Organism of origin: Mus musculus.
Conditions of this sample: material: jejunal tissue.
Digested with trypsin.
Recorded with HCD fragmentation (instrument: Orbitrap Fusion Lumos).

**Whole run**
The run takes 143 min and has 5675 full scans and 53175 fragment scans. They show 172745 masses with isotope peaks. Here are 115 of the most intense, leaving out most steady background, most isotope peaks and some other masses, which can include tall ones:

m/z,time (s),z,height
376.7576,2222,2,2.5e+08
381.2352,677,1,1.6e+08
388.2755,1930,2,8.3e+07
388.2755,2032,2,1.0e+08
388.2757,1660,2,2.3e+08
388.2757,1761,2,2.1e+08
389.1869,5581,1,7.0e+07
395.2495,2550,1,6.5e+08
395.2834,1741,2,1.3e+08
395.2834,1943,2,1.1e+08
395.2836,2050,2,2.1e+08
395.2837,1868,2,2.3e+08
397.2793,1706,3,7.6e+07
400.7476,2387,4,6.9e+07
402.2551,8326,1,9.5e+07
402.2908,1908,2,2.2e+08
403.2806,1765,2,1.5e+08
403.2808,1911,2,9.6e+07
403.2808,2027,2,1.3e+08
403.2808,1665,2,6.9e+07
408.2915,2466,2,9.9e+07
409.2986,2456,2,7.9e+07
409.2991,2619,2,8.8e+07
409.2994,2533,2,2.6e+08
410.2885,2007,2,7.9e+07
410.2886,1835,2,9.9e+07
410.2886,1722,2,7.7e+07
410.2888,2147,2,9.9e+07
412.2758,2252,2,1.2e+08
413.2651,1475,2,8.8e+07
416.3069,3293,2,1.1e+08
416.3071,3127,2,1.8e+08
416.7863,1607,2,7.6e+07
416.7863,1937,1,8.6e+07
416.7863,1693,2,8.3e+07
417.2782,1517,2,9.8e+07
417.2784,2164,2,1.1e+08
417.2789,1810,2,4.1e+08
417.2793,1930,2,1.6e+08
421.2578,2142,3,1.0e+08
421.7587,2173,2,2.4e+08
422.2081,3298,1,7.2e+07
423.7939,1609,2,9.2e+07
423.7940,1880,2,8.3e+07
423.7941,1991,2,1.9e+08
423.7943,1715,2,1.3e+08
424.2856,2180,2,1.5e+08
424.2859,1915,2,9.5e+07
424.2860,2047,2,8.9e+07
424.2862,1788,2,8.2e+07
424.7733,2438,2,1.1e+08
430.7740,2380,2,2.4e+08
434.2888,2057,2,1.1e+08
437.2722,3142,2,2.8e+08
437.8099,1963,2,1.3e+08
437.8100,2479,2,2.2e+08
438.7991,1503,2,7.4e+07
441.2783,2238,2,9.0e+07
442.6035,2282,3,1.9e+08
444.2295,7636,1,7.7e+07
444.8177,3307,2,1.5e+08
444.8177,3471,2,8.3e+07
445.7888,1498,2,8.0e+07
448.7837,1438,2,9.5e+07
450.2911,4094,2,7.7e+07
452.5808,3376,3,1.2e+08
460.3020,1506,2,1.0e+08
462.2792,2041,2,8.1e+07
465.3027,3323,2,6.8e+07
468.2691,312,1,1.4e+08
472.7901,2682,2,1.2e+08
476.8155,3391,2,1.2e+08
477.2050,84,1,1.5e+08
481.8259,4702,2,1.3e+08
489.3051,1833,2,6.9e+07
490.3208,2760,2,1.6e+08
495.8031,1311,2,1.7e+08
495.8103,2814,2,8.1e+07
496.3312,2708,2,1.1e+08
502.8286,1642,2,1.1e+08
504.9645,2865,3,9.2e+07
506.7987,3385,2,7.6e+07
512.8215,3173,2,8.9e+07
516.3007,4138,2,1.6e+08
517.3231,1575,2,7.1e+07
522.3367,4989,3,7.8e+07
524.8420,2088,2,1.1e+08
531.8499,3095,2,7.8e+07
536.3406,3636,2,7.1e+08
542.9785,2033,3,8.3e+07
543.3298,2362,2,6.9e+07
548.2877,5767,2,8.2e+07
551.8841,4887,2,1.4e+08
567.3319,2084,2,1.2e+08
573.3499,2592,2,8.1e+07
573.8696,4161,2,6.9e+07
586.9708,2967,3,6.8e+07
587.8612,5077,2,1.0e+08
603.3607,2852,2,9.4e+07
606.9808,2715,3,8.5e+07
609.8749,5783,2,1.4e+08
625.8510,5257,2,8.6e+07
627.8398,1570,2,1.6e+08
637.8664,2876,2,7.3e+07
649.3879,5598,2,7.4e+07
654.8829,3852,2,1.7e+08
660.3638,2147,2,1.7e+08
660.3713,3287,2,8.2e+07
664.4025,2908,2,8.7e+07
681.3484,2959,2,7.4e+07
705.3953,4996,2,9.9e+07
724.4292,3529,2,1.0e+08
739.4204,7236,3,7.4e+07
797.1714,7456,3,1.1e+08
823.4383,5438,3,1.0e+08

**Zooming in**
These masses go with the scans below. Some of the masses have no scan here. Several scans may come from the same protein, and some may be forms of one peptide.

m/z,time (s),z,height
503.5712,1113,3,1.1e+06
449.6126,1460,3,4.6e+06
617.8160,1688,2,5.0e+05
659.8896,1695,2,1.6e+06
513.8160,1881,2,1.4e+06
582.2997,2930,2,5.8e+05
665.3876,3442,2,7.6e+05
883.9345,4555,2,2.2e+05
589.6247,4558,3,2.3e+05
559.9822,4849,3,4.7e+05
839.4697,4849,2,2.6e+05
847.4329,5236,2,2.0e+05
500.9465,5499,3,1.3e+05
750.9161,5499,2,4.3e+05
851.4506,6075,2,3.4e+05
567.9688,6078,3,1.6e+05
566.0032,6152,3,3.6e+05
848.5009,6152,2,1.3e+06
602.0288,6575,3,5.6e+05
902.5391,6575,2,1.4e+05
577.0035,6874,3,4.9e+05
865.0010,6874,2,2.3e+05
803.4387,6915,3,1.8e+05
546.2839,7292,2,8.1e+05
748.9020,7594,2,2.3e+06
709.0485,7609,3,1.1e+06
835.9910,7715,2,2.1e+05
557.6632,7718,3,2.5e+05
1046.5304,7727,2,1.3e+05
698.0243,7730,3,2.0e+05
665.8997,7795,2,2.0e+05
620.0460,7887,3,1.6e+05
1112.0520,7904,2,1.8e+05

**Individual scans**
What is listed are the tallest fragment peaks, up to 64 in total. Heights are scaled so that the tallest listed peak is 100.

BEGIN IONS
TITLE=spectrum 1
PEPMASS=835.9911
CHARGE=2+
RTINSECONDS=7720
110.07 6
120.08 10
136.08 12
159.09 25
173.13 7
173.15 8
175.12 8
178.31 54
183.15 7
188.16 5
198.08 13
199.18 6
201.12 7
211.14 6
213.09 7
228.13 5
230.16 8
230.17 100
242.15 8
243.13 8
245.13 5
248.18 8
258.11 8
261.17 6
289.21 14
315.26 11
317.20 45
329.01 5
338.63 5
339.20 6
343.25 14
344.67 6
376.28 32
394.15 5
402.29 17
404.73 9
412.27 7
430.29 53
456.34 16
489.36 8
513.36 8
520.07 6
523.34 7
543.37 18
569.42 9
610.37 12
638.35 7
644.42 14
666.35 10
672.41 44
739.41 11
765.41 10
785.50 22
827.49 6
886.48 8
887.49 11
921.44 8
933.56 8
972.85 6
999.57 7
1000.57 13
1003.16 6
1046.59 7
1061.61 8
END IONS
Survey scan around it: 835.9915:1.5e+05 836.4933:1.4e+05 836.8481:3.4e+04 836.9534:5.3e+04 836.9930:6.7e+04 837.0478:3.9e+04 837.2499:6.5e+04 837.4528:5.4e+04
Call: (+229.16)-SLIELFESFK(+229.16)
Conf.: confident, 99%
Labelled peaks: tag ion = 230.17, b2 = 430.29, b1 = 317.20, b4 = 672.41, y1 = 376.28, b5 = 785.50, b3 = 543.37, a2 = 402.29, a1 = 289.21, a4 = 644.42, y3 = 610.37, y4 = 739.41, imm(F) = 120.08, b7 = 1061.61, y5 = 886.48, y6 = 999.57, y2 = 523.34, b2-H2O = 412.27

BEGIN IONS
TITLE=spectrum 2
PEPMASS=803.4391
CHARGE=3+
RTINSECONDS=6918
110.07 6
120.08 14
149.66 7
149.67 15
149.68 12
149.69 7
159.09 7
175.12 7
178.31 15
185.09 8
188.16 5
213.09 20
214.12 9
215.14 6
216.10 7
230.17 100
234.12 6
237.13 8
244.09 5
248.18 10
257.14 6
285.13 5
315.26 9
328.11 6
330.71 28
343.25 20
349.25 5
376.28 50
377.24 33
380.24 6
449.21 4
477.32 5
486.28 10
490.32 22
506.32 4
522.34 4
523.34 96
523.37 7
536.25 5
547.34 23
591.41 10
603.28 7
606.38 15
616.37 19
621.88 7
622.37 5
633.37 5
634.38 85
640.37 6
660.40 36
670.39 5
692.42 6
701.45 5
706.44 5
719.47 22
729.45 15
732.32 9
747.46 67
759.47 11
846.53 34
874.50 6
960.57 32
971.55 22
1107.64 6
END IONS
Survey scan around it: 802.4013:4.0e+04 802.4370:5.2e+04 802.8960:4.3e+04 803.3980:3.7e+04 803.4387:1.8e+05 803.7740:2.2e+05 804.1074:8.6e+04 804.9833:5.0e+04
Call: (+229.16)-FLGSIVNFSQDPDVHFK(+229.16)
Conf.: confident, 99%
Labelled peaks: tag ion = 230.17, y2 = 523.34, b4 = 634.38, b5 = 747.46, y1 = 376.28, y3 = 660.40, b6 = 846.53, b1 = 377.24, b7 = 960.57, y3 2+ = 330.71, b3 = 547.34, a5 = 719.47, b2 = 490.32, y6 = 971.55, internal-DP = 213.09, b4-H2O = 616.37, b5-H2O = 729.45, a4 = 606.38, imm(F) = 120.08, y4 = 759.47, y6 2+ = 486.28, internal-VN = 214.12, internal-DP-CO = 185.09, internal-VH = 237.13, internal-SQ = 216.10, imm(H) = 110.07, internal-HF-CO = 257.14, internal-DPD = 328.11, b8 = 1107.64, y5 = 874.50, y4 2+ = 380.24, a1 = 349.25, internal-HF = 285.13, internal-QD = 244.09, internal-PDVH = 449.21, y2-NH3 = 506.32

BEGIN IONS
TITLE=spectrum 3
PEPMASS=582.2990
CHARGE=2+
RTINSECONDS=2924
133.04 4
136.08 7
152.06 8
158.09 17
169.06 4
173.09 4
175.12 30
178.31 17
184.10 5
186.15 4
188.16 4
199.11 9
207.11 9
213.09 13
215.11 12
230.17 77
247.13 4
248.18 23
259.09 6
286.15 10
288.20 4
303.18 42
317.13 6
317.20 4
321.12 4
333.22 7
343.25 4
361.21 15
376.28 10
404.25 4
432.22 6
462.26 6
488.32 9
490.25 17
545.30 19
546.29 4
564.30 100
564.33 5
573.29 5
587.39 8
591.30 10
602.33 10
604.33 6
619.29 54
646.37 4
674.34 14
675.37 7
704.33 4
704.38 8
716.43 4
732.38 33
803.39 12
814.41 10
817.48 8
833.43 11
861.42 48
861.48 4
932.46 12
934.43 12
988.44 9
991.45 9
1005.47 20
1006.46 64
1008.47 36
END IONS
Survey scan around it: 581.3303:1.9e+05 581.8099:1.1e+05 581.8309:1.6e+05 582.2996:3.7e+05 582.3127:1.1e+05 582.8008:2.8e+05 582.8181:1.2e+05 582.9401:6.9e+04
Call: (+229.16)-MEELEAGR
Conf.: confident, 99%
Labelled peaks: tag ion = 230.17, b3 = 619.29, b5 = 861.42, y3 = 303.18, b4 = 732.38, y1 = 175.12, y5 = 545.30, b2 = 490.25, y1-NH3 = 158.09, b1 = 361.21, y6 = 674.34, y7 = 803.39, b6 = 932.46, y2-NH3 = 215.11, a5 = 833.43, a3 = 591.30, y3-NH3 = 286.15, a4 = 704.38, a1 = 333.22, y4 = 432.22, a2 = 462.26, parent-H2O 2+ = 573.29

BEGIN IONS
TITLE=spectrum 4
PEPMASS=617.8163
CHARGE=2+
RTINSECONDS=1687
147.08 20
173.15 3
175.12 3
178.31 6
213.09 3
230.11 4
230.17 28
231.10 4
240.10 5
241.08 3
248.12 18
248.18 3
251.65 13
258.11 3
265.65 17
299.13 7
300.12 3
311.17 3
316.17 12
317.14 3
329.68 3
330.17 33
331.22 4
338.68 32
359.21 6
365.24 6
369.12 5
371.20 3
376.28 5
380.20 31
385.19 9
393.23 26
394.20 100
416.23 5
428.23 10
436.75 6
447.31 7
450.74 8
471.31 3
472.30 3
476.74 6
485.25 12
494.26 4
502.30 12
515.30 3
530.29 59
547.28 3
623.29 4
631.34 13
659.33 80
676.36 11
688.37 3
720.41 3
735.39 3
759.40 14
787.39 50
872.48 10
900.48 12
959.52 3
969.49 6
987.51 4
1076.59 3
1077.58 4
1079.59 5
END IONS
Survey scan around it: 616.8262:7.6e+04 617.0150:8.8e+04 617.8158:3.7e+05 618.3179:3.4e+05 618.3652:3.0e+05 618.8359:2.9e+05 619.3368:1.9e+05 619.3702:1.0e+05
Call: (+229.16)-YHEQLSTQ
Conf.: confident, 99%
Labelled peaks: b4 2+ = 394.20, b3 = 659.33, b2 = 530.29, b4 = 787.39, tag ion = 230.17, b1 = 393.23, y1 = 147.08, y2 = 248.12, a4 = 759.40, a3 = 631.34, b5 = 900.48, b6-H2O 2+ = 485.25, a2 = 502.30, a5 = 872.48, b4-H2O 2+ = 385.19, b5 2+ = 450.74, a1 = 365.24, b6-H2O = 969.49, internal-EQ-H2O = 240.10, y2-NH3 = 231.10, b6 = 987.51, y2-H2O = 230.11, b6 2+ = 494.26, y3-H2O = 317.14, internal-EQ = 258.11, a6 = 959.52

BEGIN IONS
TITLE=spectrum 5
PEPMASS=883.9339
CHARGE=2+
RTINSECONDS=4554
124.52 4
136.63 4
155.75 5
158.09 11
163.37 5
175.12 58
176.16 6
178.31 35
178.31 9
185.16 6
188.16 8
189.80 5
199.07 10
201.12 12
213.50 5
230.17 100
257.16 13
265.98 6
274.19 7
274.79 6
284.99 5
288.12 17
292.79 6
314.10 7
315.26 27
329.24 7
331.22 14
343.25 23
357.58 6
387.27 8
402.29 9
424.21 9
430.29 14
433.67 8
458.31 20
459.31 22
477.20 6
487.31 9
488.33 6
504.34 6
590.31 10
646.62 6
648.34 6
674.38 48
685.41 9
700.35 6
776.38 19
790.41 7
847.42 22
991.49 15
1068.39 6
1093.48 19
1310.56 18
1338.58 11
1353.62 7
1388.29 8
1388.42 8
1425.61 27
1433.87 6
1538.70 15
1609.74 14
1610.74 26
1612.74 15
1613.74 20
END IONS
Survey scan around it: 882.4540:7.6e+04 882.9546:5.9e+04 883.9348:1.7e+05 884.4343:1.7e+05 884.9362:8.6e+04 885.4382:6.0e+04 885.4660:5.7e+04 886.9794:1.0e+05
Call: (+229.16)-LSGC(+57.02)EAMDSEALVR
Conf.: confident, 99%
Labelled peaks: tag ion = 230.17, y1 = 175.12, y6 = 674.38, a1 = 315.26, b1 = 343.25, a3 = 459.31, b6 = 847.42, y4 = 458.31, b5 = 776.38, b8 = 1093.48, internal-SEA = 288.12, y9 = 991.49, b2 = 430.29, y2-NH3 = 257.16, y1-NH3 = 158.09, b3 = 487.31, a2 = 402.29, y3 = 387.27, y2 = 274.19

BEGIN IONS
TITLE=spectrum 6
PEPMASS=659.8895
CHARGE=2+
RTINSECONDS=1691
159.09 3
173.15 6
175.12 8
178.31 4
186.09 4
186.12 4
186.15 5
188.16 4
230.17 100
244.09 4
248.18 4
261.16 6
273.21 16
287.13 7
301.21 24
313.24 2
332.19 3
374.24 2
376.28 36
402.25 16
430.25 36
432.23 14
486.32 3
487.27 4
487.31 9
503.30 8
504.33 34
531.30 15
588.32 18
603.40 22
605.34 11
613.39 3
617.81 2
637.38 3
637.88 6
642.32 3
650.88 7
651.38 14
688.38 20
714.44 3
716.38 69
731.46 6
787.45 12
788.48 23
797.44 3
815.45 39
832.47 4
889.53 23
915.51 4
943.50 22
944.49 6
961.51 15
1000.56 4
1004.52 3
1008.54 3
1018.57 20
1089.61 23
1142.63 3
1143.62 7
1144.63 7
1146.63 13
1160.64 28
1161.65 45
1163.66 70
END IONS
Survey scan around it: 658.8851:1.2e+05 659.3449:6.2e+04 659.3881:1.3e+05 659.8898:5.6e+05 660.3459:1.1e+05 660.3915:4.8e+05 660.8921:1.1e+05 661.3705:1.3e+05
Call: (+229.16)-AETGQVQK(+229.16)
Conf.: confident, 99%
Labelled peaks: tag ion = 230.17, b5 = 716.38, b6 = 815.45, b2 = 430.25, y1 = 376.28, y2 = 504.33, b1 = 301.21, y5 = 788.48, y6 = 889.53, y3 = 603.40, b7 = 943.50, y7 = 1018.57, a5 = 688.38, b4 = 588.32, a1 = 273.21, a2 = 402.25, b3 = 531.30, parent-NH3 2+ = 651.38, a6 = 787.45, y2-NH3 = 487.31, a3 = 503.30, parent-H2O 2+ = 650.88, internal-TGQ = 287.13, y4 = 731.46, internal-GQ = 186.09, a7 = 915.51, y7-H2O = 1000.56, y4-NH3 = 714.44, y2-H2O = 486.32, b6-H2O = 797.44

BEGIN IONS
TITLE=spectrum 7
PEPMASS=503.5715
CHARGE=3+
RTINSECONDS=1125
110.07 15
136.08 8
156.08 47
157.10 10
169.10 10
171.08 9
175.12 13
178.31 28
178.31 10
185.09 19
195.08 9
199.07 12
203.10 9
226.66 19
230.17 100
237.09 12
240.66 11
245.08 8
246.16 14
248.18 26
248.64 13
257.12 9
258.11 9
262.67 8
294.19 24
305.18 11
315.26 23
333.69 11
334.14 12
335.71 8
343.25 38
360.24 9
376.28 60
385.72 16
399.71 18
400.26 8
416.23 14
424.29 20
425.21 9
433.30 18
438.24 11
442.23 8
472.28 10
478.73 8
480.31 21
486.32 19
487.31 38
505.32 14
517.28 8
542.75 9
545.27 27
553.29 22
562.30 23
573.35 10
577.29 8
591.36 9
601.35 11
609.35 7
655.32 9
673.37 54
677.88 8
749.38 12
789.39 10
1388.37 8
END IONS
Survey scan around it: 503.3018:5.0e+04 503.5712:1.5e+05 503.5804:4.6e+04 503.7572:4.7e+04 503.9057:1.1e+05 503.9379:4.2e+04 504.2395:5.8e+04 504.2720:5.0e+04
Call: (+229.16)-IHEGC(+57.02)EEPATH
Conf.: confident, 99%
Labelled peaks: tag ion = 230.17, y1 = 156.08, b1 = 343.25, a1 = 315.26, b2 = 480.31, imm(H) = 110.07, b2 2+ = 240.66, b3 2+ = 305.18, b4 2+ = 333.69, b7 2+ = 542.75, y2 = 257.12, y4 = 425.21, b3 = 609.35

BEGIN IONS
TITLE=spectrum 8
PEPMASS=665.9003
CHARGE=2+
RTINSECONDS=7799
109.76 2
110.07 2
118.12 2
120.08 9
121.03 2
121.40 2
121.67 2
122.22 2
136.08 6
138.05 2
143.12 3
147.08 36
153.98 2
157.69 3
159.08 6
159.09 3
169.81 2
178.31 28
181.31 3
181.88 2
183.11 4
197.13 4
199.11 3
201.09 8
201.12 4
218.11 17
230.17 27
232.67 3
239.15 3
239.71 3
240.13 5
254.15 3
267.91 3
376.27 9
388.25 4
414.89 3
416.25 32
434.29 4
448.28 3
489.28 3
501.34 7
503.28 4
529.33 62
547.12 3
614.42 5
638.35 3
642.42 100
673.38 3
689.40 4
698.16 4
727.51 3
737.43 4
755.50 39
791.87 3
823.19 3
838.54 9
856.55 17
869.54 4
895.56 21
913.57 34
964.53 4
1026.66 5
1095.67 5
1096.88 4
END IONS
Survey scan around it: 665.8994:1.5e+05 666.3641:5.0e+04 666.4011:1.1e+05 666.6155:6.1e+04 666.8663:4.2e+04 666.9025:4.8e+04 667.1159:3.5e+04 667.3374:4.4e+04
Call: (+229.16)-WLLLTGISAQ
Conf.: confident, 99%
Labelled peaks: b3 = 642.42, b2 = 529.33, b4 = 755.50, y1 = 147.08, b6 = 913.57, b1 = 416.25, tag ion = 230.17, b6-H2O = 895.56, y2 = 218.11, b5 = 856.55, b5-H2O = 838.54, y2-NH3 = 201.09, a2 = 501.34, internal-TG = 159.08, a3 = 614.42, b7 = 1026.66, b8-H2O = 1095.67, internal-IS = 201.12, a1 = 388.25, internal-IS-H2O = 183.11, a4 = 727.51, imm(W) = 159.09

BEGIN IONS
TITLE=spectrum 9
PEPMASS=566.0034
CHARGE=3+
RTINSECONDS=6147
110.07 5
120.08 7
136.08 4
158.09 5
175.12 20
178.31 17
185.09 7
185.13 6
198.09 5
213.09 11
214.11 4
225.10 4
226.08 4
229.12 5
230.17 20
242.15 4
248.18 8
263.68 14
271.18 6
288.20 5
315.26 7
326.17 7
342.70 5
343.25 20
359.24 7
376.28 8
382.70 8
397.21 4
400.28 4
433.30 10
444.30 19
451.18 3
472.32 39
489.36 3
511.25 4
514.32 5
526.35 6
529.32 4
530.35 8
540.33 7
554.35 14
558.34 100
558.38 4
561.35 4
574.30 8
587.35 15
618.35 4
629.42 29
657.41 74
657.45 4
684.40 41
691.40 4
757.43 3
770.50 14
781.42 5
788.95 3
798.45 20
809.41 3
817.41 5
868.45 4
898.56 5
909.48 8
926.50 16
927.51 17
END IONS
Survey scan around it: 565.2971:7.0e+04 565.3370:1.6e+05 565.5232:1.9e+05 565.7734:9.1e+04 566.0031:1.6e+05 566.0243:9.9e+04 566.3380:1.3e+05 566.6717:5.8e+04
Call: (+229.16)-ITNVLQNPDLALR
Conf.: confident, 99%
Labelled peaks: b3 = 558.34, b4 = 657.41, y6 = 684.40, y4 = 472.32, a4 = 629.42, y1 = 175.12, y7 = 798.45, tag ion = 230.17, b1 = 343.25, b2 = 444.30, y8 isotope = 927.51, y8 = 926.50, y5 = 587.35, b5 = 770.50, internal-PD = 213.09, a3 = 530.35, y8-NH3 = 909.48, b3-H2O = 540.33, internal-PDL = 326.17, y3 = 359.24, a1 = 315.26, internal-PD-CO = 185.09, y2-NH3 = 271.18, internal-LA = 185.13, y6 2+ = 342.70, b6 = 898.56, internal-DL = 229.12, y2 = 288.20, y1-NH3 = 158.09, y7-NH3 = 781.42, internal-LQ = 242.15, internal-PDLA = 397.21, y11-NH3 2+ = 618.35

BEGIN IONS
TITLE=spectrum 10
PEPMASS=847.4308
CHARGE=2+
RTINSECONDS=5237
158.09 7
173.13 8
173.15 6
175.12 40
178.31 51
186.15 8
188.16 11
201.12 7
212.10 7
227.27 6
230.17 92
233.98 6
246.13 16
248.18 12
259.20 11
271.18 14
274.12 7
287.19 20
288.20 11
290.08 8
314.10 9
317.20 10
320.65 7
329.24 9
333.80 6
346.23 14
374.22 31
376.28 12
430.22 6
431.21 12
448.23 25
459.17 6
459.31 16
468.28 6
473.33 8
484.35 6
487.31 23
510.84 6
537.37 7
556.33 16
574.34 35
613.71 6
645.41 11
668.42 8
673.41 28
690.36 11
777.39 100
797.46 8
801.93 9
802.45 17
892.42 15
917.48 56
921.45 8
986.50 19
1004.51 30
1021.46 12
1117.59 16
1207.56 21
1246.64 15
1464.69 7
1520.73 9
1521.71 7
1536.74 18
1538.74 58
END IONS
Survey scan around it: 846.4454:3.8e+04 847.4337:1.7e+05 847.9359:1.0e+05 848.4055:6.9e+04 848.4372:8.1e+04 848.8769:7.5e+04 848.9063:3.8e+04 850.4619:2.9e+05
Call: (+229.16)-GSLSVEDSLEC(+57.02)LR
Conf.: confident, 99%
Labelled peaks: y6 = 777.39, tag ion = 230.17, b7 = 917.48, y1 = 175.12, b4 = 574.34, b2 = 374.22, b8 = 1004.51, b5 = 673.41, y3 = 448.23, b3 = 487.31, y10 = 1207.56, b1 = 287.19, b8-H2O = 986.50, b6 = 802.45, b4-H2O = 556.33, internal-C(+57.02)L-CO = 246.13, a3 = 459.31, b9 = 1117.59, y7 = 892.42, b10 = 1246.64, y2-NH3 = 271.18, a2 = 346.23, y8 = 1021.46, y3-NH3 = 431.21, a1 = 259.20, a5 = 645.41, y5 = 690.36, y2 = 288.20, internal-SL-CO = 173.13, internal-EC(+57.02) = 290.08, internal-C(+57.02)L = 274.12, internal-SL = 201.12, y1-NH3 = 158.09, y3-H2O = 430.22

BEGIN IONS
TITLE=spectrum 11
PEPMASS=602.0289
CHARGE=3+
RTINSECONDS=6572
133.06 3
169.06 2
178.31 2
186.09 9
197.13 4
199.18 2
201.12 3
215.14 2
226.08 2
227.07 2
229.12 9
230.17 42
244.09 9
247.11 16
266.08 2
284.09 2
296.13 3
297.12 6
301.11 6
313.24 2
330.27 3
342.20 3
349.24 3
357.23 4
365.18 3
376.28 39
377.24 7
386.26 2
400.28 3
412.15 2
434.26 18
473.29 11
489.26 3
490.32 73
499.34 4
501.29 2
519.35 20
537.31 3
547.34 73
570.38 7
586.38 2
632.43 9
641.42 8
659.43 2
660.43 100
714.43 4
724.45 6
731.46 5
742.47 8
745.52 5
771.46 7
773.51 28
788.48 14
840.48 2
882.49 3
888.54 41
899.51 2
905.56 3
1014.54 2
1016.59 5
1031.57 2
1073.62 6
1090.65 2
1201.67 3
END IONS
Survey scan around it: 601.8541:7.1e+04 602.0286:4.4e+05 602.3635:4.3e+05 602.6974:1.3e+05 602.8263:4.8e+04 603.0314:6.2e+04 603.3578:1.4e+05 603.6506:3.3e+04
Call: (+229.16)-FGILLDQGQLNK(+229.16)
Conf.: confident, 99%
Labelled peaks: b4 = 660.43, b3 = 547.34, y2 = 490.32, tag ion = 230.17, b6 = 888.54, y1 = 376.28, b5 = 773.51, a3 = 519.35, b2 = 434.26, y5 = 788.48, y2-NH3 = 473.29, internal-QG = 186.09, internal-LD = 229.12, internal-DQ = 244.09, a4 = 632.43, b1 = 377.24, y5-NH3 = 771.46, b8 = 1073.62, internal-DQG = 301.11, y4 = 731.46, a5 = 745.52, b7 = 1016.59, y11 2+ = 714.43, a1 = 349.24, internal-LLD = 342.20, b9 = 1201.67, internal-LD-CO = 201.12, y6-NH3 = 899.51, y7 = 1031.57, y3-NH3 = 586.38, y7-NH3 = 1014.54

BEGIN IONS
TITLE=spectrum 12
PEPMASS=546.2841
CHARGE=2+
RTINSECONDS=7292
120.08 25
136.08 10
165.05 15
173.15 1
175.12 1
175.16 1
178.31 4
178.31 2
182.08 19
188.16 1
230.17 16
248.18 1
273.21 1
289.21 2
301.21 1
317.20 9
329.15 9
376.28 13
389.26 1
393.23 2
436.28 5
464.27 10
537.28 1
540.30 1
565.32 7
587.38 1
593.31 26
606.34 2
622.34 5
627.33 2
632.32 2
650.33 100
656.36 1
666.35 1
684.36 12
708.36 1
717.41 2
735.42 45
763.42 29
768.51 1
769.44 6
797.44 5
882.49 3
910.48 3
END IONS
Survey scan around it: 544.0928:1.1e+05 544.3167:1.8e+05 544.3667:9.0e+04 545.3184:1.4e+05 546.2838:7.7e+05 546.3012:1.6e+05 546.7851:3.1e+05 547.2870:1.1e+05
Call: (+229.16)-SFEGLFY
Conf.: confident, 99%
Labelled peaks: b4 = 650.33, a5 = 735.42, b5 = 763.42, b3 = 593.31, imm(F) = 120.08, y1 = 182.08, tag ion = 230.17, imm(Y) = 136.08, b2 = 464.27, y2 = 329.15, b1 = 317.20, a3 = 565.32, a2 = 436.28, a4 = 622.34, a6 = 882.49, b6 = 910.48, b4-H2O = 632.32, a1 = 289.21, parent-H2O 2+ = 537.28

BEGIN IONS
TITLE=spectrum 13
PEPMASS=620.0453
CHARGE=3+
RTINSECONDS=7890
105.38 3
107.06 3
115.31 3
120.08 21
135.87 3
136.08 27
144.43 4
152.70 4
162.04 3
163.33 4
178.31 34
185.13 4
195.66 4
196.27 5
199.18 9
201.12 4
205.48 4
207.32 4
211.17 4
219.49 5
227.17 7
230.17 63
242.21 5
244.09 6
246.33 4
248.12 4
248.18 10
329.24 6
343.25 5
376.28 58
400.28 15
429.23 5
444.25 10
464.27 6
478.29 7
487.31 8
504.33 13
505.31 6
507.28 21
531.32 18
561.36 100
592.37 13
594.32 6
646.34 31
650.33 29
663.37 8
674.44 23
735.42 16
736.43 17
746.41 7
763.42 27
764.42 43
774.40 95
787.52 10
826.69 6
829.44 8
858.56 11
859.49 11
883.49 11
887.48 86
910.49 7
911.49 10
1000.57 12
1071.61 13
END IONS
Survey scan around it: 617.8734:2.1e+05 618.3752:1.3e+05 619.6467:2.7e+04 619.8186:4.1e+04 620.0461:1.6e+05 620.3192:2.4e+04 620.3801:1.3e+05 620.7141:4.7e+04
Call: (+229.16)-GIMDQLIALLGQK(+229.16)
Conf.: confident, 99%
Labelled peaks: y3 = 561.36, b5 = 774.40, b6 = 887.48, tag ion = 230.17, y1 = 376.28, b4 = 646.34, y4 = 674.44, b3 = 531.32, b2 = 400.28, b8 = 1071.61, y2 = 504.33, b7 = 1000.57, a6 = 859.49, y6 = 858.56, y5 = 787.52, internal-LI-CO = 199.18, y2-NH3 = 487.31, a5 = 746.41, internal-LI = 227.17, internal-DQ = 244.09, internal-IA = 185.13

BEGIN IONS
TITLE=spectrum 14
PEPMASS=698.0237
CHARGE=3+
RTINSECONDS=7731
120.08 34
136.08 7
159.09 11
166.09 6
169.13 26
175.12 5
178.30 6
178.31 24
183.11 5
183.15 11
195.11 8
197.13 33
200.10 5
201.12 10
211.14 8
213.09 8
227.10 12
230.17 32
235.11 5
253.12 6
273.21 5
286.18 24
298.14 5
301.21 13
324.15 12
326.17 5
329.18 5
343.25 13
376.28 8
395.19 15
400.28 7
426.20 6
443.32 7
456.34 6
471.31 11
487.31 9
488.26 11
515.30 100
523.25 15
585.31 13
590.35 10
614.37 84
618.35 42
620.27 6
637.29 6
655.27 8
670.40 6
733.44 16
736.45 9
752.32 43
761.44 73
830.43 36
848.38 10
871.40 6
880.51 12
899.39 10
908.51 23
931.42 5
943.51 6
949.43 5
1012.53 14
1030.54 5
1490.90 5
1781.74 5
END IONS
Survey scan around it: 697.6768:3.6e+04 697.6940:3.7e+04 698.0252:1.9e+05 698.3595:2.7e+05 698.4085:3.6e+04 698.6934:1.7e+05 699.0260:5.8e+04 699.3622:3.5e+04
Call: (+229.16)-AVDVFFPPEAQNDFPVA
Conf.: fairly confident, 90%
Labelled peaks: b3 = 515.30, b4 = 614.37, b5 = 761.44, imm(F) = 120.08, tag ion = 230.17, y3 = 286.18, b6 = 908.51, a5 = 733.44, internal-PPEA = 395.19, internal-PPEAQ = 523.25, b1 = 301.21, a6 = 880.51, internal-PPE = 324.15, a3 = 487.31, internal-PEAQND = 655.27, b2 = 400.28, internal-PPEAQN = 637.29, internal-PEAQ = 426.20, internal-PEA = 298.14, a1 = 273.21

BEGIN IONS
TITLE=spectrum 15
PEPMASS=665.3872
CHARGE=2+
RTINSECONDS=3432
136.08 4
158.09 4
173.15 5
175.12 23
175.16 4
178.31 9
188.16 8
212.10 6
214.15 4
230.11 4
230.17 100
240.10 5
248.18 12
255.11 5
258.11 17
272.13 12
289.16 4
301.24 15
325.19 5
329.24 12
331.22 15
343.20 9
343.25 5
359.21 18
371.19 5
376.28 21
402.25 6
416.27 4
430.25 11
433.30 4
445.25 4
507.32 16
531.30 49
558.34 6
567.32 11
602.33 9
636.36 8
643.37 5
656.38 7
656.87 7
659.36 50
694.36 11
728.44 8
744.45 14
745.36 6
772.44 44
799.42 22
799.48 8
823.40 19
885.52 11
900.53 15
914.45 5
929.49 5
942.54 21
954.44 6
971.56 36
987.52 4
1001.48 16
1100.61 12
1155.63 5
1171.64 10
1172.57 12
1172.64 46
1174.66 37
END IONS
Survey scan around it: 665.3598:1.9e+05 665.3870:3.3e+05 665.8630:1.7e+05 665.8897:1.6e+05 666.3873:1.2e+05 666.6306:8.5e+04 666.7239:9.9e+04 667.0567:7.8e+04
Call: (+229.16)-EATAGIIGVNR
Conf.: confident, 99%
Labelled peaks: tag ion = 230.17, b5 = 659.36, b3 = 531.30, b6 = 772.44, y10 = 971.56, y1 = 175.12, b8 = 942.54, b1 = 359.21, a1 = 331.22, y9 = 900.53, a6 = 744.45, y2-NH3 = 272.13, b2 = 430.25, b7 = 885.52, internal-TAGI = 343.20, b4 = 602.33, y8 = 799.48, y7 = 728.44, parent-NH3 2+ = 656.87, parent-H2O 2+ = 656.38, y5 = 558.34, a2 = 402.25, internal-TAG-H2O = 212.10, y2 = 289.16, y4 = 445.25, y1-NH3 = 158.09, internal-TAG = 230.11

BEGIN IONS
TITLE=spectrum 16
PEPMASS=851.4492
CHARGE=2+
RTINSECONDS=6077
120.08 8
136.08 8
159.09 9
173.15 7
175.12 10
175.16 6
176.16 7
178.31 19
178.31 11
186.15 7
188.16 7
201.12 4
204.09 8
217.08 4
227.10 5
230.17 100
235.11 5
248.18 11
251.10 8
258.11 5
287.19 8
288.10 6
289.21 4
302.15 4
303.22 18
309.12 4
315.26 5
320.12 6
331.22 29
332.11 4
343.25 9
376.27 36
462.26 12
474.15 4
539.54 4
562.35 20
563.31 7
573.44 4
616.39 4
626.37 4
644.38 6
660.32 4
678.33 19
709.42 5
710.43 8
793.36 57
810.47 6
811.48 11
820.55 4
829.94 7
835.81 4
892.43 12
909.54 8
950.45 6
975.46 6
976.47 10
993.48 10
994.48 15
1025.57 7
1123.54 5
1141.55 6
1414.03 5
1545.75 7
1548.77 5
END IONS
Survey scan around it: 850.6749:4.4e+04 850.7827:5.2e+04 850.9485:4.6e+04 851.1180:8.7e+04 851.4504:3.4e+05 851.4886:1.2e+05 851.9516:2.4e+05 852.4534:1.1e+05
Call: (+229.16)-TMTDDVTFWK(+229.16)
Conf.: confident, 99%
Labelled peaks: tag ion = 230.17, b5 = 793.36, y1 = 376.27, b1 = 331.22, y2 = 562.35, b4 = 678.33, a1 = 303.22, b6 = 892.43, b2 = 462.26, b7 = 993.48, imm(W) = 159.09, imm(F) = 120.08, y5 = 909.54, b3 = 563.31, b7-H2O = 975.46, y4 = 810.47, y3 = 709.42, b4-H2O = 660.32, internal-TDD = 332.11

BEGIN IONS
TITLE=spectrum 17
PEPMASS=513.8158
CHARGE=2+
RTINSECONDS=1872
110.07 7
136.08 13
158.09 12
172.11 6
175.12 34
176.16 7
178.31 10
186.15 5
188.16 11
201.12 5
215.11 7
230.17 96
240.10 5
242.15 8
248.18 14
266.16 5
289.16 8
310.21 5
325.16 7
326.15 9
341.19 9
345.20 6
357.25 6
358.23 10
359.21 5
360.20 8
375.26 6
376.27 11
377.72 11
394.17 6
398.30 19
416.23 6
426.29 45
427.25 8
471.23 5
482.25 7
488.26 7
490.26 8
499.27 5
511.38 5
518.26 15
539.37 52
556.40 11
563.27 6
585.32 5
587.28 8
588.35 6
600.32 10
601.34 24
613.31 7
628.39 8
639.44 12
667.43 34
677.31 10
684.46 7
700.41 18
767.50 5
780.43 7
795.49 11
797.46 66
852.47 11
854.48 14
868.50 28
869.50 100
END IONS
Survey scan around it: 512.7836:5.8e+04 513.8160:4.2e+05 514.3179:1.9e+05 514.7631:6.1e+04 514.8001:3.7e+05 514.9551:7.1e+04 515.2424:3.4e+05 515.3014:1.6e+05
Call: (+229.16)-PVLQQGR
Conf.: confident, 99%
Labelled peaks: tag ion = 230.17, b3 = 539.37, b2 = 426.29, y1 = 175.12, b4 = 667.43, y5 = 601.34, a2 = 398.30, y6 = 700.41, a4 = 639.44, y1-NH3 = 158.09, b5 = 795.49, y3 = 360.20, y4 = 488.26, y2-NH3 = 215.11, a3 = 511.38, a5 = 767.50, y4-NH3 = 471.23

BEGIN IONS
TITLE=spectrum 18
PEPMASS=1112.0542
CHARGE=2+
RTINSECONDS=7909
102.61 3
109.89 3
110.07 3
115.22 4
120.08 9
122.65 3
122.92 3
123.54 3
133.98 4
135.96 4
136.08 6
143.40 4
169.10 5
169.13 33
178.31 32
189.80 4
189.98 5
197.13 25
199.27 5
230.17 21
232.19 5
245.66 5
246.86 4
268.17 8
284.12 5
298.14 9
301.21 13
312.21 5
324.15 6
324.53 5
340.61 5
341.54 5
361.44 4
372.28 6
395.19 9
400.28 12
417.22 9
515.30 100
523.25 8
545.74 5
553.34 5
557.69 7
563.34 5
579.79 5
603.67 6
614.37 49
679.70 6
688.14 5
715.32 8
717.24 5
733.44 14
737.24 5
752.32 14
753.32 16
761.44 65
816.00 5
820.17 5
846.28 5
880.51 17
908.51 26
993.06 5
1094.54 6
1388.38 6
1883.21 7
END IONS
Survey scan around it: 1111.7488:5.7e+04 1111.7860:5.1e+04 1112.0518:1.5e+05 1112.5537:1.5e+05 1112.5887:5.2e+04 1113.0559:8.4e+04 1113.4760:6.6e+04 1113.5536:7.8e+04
Compared with scan 14, the neutral mass is about 131.04 Da heavier. Shared peaks include that scan's b1, b2, b3, b4, b5 and b6. Moved by the same mass: scan 14's y3 to 417.22 (y4 here).
Call: (+229.16)-AVDVFFPPEAQNDFPVAM
Conf.: leaning, 80%
Runners-up: something unlisted, doubtful, 20%
Labelled peaks: b3 = 515.30, b5 = 761.44, b4 = 614.37, internal-PV-CO = 169.13, b6 = 908.51, internal-PV = 197.13, tag ion = 230.17, a6 = 880.51, a5 = 733.44, b1 = 301.21, b2 = 400.28, internal-PPEA = 395.19, y4 = 417.22, imm(F) = 120.08, internal-PEA = 298.14, internal-PVA = 268.17, internal-PPEAQ = 523.25, internal-PPE = 324.15, a2 = 372.28

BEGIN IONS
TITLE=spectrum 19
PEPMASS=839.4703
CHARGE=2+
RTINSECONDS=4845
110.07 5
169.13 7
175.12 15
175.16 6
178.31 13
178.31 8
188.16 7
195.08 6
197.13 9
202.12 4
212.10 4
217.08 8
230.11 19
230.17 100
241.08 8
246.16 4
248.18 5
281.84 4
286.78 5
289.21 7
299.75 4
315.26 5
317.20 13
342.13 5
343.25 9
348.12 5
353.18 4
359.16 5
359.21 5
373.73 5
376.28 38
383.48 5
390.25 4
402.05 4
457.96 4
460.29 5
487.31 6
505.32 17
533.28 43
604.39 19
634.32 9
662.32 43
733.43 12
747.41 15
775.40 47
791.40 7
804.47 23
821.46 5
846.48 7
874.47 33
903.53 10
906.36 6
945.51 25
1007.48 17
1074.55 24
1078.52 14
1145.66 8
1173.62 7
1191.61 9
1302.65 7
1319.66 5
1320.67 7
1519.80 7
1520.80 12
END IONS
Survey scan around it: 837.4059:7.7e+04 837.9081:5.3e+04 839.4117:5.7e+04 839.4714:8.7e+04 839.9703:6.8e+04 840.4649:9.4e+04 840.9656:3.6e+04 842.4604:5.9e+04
Call: (+229.16)-STDELVAEVEK(+229.16)
Conf.: confident, 99%
Labelled peaks: tag ion = 230.17, b5 = 775.40, b4 = 662.32, b3 = 533.28, y1 = 376.28, b6 = 874.47, b7 = 945.51, b8 = 1074.55, y5 = 804.47, y3 = 604.39, y2 = 505.32, a5 = 747.41, b1 = 317.20, y4 = 733.43, y6 = 903.53, a4 = 634.32, y8 = 1145.66, internal-TD = 217.08, a1 = 289.21, b10 = 1302.65, b9 = 1173.62, a6 = 846.48, y2-H2O = 487.31, a2 = 390.25

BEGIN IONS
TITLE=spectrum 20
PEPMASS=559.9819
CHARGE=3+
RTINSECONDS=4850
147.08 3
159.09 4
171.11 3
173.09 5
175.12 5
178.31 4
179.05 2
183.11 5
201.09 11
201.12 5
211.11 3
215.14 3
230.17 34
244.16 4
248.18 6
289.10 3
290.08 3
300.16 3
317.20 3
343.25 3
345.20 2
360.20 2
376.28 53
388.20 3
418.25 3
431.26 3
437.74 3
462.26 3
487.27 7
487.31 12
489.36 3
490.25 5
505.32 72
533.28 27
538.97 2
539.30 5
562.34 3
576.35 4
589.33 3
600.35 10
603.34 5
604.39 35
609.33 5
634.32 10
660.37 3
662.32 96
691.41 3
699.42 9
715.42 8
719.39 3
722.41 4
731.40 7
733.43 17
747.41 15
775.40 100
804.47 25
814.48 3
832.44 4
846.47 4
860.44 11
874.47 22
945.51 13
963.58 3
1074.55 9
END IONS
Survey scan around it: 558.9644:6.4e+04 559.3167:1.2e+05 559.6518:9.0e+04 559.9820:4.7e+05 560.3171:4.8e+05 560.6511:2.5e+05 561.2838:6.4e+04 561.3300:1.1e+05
The same neutral mass as scan 19, at another charge and at about the same time. Shared peaks include scan 19's b6, b7, b8, y1, y2, y3, y4 and y5.
Call: (+229.16)-STDELVAEVEK(+229.16)
Conf.: confident, 99%
Labelled peaks: b5 = 775.40, b4 = 662.32, y2 = 505.32, y1 = 376.28, y3 = 604.39, tag ion = 230.17, b3 = 533.28, y5 = 804.47, b6 = 874.47, y4 = 733.43, a5 = 747.41, b7 = 945.51, y2-H2O = 487.31, internal-AE = 201.09, a4 = 634.32, b8 = 1074.55, y4-H2O = 715.42, internal-AE-CO = 173.09, a6 = 846.47, y2-H2O 2+ = 244.16, internal-VAE = 300.16, b2 = 418.25, b1 = 317.20, internal-VA = 171.11

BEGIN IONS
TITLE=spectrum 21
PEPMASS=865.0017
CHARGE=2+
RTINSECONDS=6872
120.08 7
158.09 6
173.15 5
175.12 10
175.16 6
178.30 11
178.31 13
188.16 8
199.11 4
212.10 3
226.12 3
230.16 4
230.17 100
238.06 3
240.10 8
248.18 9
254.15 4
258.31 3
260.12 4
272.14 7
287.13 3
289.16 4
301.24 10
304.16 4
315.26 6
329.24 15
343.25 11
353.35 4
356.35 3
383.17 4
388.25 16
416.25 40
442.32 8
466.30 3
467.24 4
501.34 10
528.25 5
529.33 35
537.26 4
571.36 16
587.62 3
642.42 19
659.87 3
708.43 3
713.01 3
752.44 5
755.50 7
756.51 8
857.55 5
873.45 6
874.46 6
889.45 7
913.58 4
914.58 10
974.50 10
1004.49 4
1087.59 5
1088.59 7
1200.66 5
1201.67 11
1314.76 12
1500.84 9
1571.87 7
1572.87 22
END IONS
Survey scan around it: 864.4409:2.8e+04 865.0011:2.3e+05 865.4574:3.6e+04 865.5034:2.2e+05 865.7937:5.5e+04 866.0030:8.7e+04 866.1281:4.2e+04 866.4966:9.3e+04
Relative to scan 8, this peptide measures about 398.20 Da heavier. Recurring here: that scan's b1, b2, b3, b4 and b6.
Call: (+229.16)-WLLLTGISAQQNR
Conf.: confident, 99%
Labelled peaks: tag ion = 230.17, b1 = 416.25, b2 = 529.33, b3 = 642.42, a1 = 388.25, y1 = 175.12, a2 = 501.34, y9 = 974.50, y2-NH3 = 272.14, b4 = 755.50, y1-NH3 = 158.09, y8 isotope = 874.46, y8 = 873.45, y11 = 1200.66, y4-NH3 = 528.25, y10 = 1087.59, b6 = 913.58, y2 = 289.16, internal-SAQ = 287.13

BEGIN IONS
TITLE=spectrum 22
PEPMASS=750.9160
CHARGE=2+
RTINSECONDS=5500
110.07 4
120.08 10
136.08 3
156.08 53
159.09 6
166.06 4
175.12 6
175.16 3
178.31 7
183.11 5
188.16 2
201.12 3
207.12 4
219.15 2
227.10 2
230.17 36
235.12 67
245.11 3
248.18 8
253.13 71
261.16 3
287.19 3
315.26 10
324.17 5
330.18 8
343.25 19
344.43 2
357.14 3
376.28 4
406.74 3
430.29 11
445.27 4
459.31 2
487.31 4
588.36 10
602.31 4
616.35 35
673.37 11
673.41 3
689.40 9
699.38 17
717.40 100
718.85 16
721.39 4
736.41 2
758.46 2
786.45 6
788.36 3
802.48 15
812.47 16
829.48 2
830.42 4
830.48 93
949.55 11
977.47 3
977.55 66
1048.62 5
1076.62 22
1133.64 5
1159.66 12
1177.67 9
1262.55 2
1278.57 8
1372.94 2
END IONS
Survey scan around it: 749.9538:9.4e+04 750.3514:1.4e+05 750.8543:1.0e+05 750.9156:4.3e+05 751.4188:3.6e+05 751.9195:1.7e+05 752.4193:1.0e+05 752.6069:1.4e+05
Call: (+229.16)-ISGETIFVTAPH
Conf.: confident, 99%
Labelled peaks: b5 = 717.40, b6 = 830.48, y2 = 253.13, y2-H2O = 235.12, b7 = 977.55, y1 = 156.08, tag ion = 230.17, b4 = 616.35, b8 = 1076.62, b1 = 343.25, b5-H2O = 699.38, b6-H2O = 812.47, a6 = 802.48, b9-H2O = 1159.66, a7 = 949.55, b2 = 430.29, imm(F) = 120.08, a1 = 315.26, a4 = 588.36, b9 = 1177.67, a5 = 689.40, y3 = 324.17, internal-VT-H2O = 183.11, a8 = 1048.62, b3 = 487.31, imm(H) = 110.07, internal-VT = 201.12, internal-IF = 261.16, a3 = 459.31

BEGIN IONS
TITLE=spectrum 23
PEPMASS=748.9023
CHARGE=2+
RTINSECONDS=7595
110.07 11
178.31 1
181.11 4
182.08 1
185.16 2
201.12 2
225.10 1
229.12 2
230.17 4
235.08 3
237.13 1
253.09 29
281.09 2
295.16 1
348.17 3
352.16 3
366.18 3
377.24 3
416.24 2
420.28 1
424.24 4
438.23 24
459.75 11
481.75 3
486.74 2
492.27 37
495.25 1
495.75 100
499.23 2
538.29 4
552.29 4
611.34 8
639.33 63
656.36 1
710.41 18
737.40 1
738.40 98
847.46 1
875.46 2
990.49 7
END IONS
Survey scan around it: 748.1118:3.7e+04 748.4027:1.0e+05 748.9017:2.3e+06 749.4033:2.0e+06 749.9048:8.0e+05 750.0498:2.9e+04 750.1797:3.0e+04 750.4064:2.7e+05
Call: (+229.16)-FDFVHDLVLY
Conf.: confident, 99%
Labelled peaks: b6 2+ = 495.75, b4 = 738.40, b3 = 639.33, b2 = 492.27, internal-HD = 253.09, b5 2+ = 438.23, a4 = 710.41, imm(H) = 110.07, a3 = 611.34, b6 = 990.49, b7 2+ = 552.29, tag ion = 230.17, internal-VHD = 352.16, internal-HDL = 366.18, b1 = 377.24, internal-DL-CO = 201.12, internal-DFVH = 499.23, b6-H2O 2+ = 486.74, internal-DL = 229.12, b5 = 875.46, y2 = 295.16, internal-HD-CO = 225.10, a5 = 847.46, internal-VH = 237.13, y1 = 182.08

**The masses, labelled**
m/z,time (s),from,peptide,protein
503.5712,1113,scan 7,(+229.16)-IHEGC(+57.02)EEPATH,Cltc
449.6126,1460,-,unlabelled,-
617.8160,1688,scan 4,(+229.16)-YHEQLSTQ,Cltc
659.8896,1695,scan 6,(+229.16)-AETGQVQK(+229.16),Cltc
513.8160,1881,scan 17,(+229.16)-PVLQQGR,Cltc
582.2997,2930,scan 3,(+229.16)-MEELEAGR,Galk1
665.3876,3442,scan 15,(+229.16)-EATAGIIGVNR,Cltc
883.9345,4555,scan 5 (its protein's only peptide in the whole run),(+229.16)-LSGC(+57.02)EAMDSEALVR,Ces2b (rests on one peptide)
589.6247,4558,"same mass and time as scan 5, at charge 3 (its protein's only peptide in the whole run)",(+229.16)-LSGC(+57.02)EAMDSEALVR,Ces2b (rests on one peptide)
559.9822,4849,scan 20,(+229.16)-STDELVAEVEK(+229.16),Cltc
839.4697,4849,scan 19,(+229.16)-STDELVAEVEK(+229.16),Cltc
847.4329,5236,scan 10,(+229.16)-GSLSVEDSLEC(+57.02)LR,Cltc
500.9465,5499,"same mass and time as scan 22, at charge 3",(+229.16)-ISGETIFVTAPH,Cltc
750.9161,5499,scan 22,(+229.16)-ISGETIFVTAPH,Cltc
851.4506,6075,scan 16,(+229.16)-TMTDDVTFWK(+229.16),Cltc
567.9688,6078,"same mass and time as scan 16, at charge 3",(+229.16)-TMTDDVTFWK(+229.16),Cltc
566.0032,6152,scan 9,(+229.16)-ITNVLQNPDLALR,Cltc
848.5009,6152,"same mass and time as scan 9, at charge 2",(+229.16)-ITNVLQNPDLALR,Cltc
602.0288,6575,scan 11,(+229.16)-FGILLDQGQLNK(+229.16),Cltc
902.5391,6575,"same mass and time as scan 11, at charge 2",(+229.16)-FGILLDQGQLNK(+229.16),Cltc
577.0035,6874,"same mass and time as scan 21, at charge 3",(+229.16)-WLLLTGISAQQNR,Cltc
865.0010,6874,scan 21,(+229.16)-WLLLTGISAQQNR,Cltc
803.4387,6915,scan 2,(+229.16)-FLGSIVNFSQDPDVHFK(+229.16),Cltc
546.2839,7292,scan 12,(+229.16)-SFEGLFY,Cltc
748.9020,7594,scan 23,(+229.16)-FDFVHDLVLY,Cltc
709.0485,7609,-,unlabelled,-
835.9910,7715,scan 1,(+229.16)-SLIELFESFK(+229.16),Cltc
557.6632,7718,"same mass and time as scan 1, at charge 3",(+229.16)-SLIELFESFK(+229.16),Cltc
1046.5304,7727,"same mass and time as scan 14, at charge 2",(+229.16)-AVDVFFPPEAQNDFPVA,Cltc
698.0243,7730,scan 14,(+229.16)-AVDVFFPPEAQNDFPVA,Cltc
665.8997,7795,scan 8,(+229.16)-WLLLTGISAQ,Cltc
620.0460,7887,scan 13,(+229.16)-GIMDQLIALLGQK(+229.16),Galk1
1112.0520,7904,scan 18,(+229.16)-AVDVFFPPEAQNDFPVAM (uncertain),"Cltc, if the peptide is right"

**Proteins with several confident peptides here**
- Scans 1, 2, 4, 6, 7, 8, 9, 10, 11, 12, 14, 15, 16, 17, 19, 20, 21, 22 and 23: 18 peptides of Clathrin heavy chain 1 (Cltc, Q68FD5). These scans cover residues 103-112, 164-176, 247-263, 298-320, 338-350, 418-429, 438-444, 493-500, 656-668, 689-730, 781-790, 841-851 and 866-876 of its 1675 residues. Scan 18 may belong here too.
- Scans 3 and 13: 2 peptides of Galactokinase (Galk1, Q9R0N0). These scans cover residues 183-195 and 260-267 of its 392 residues.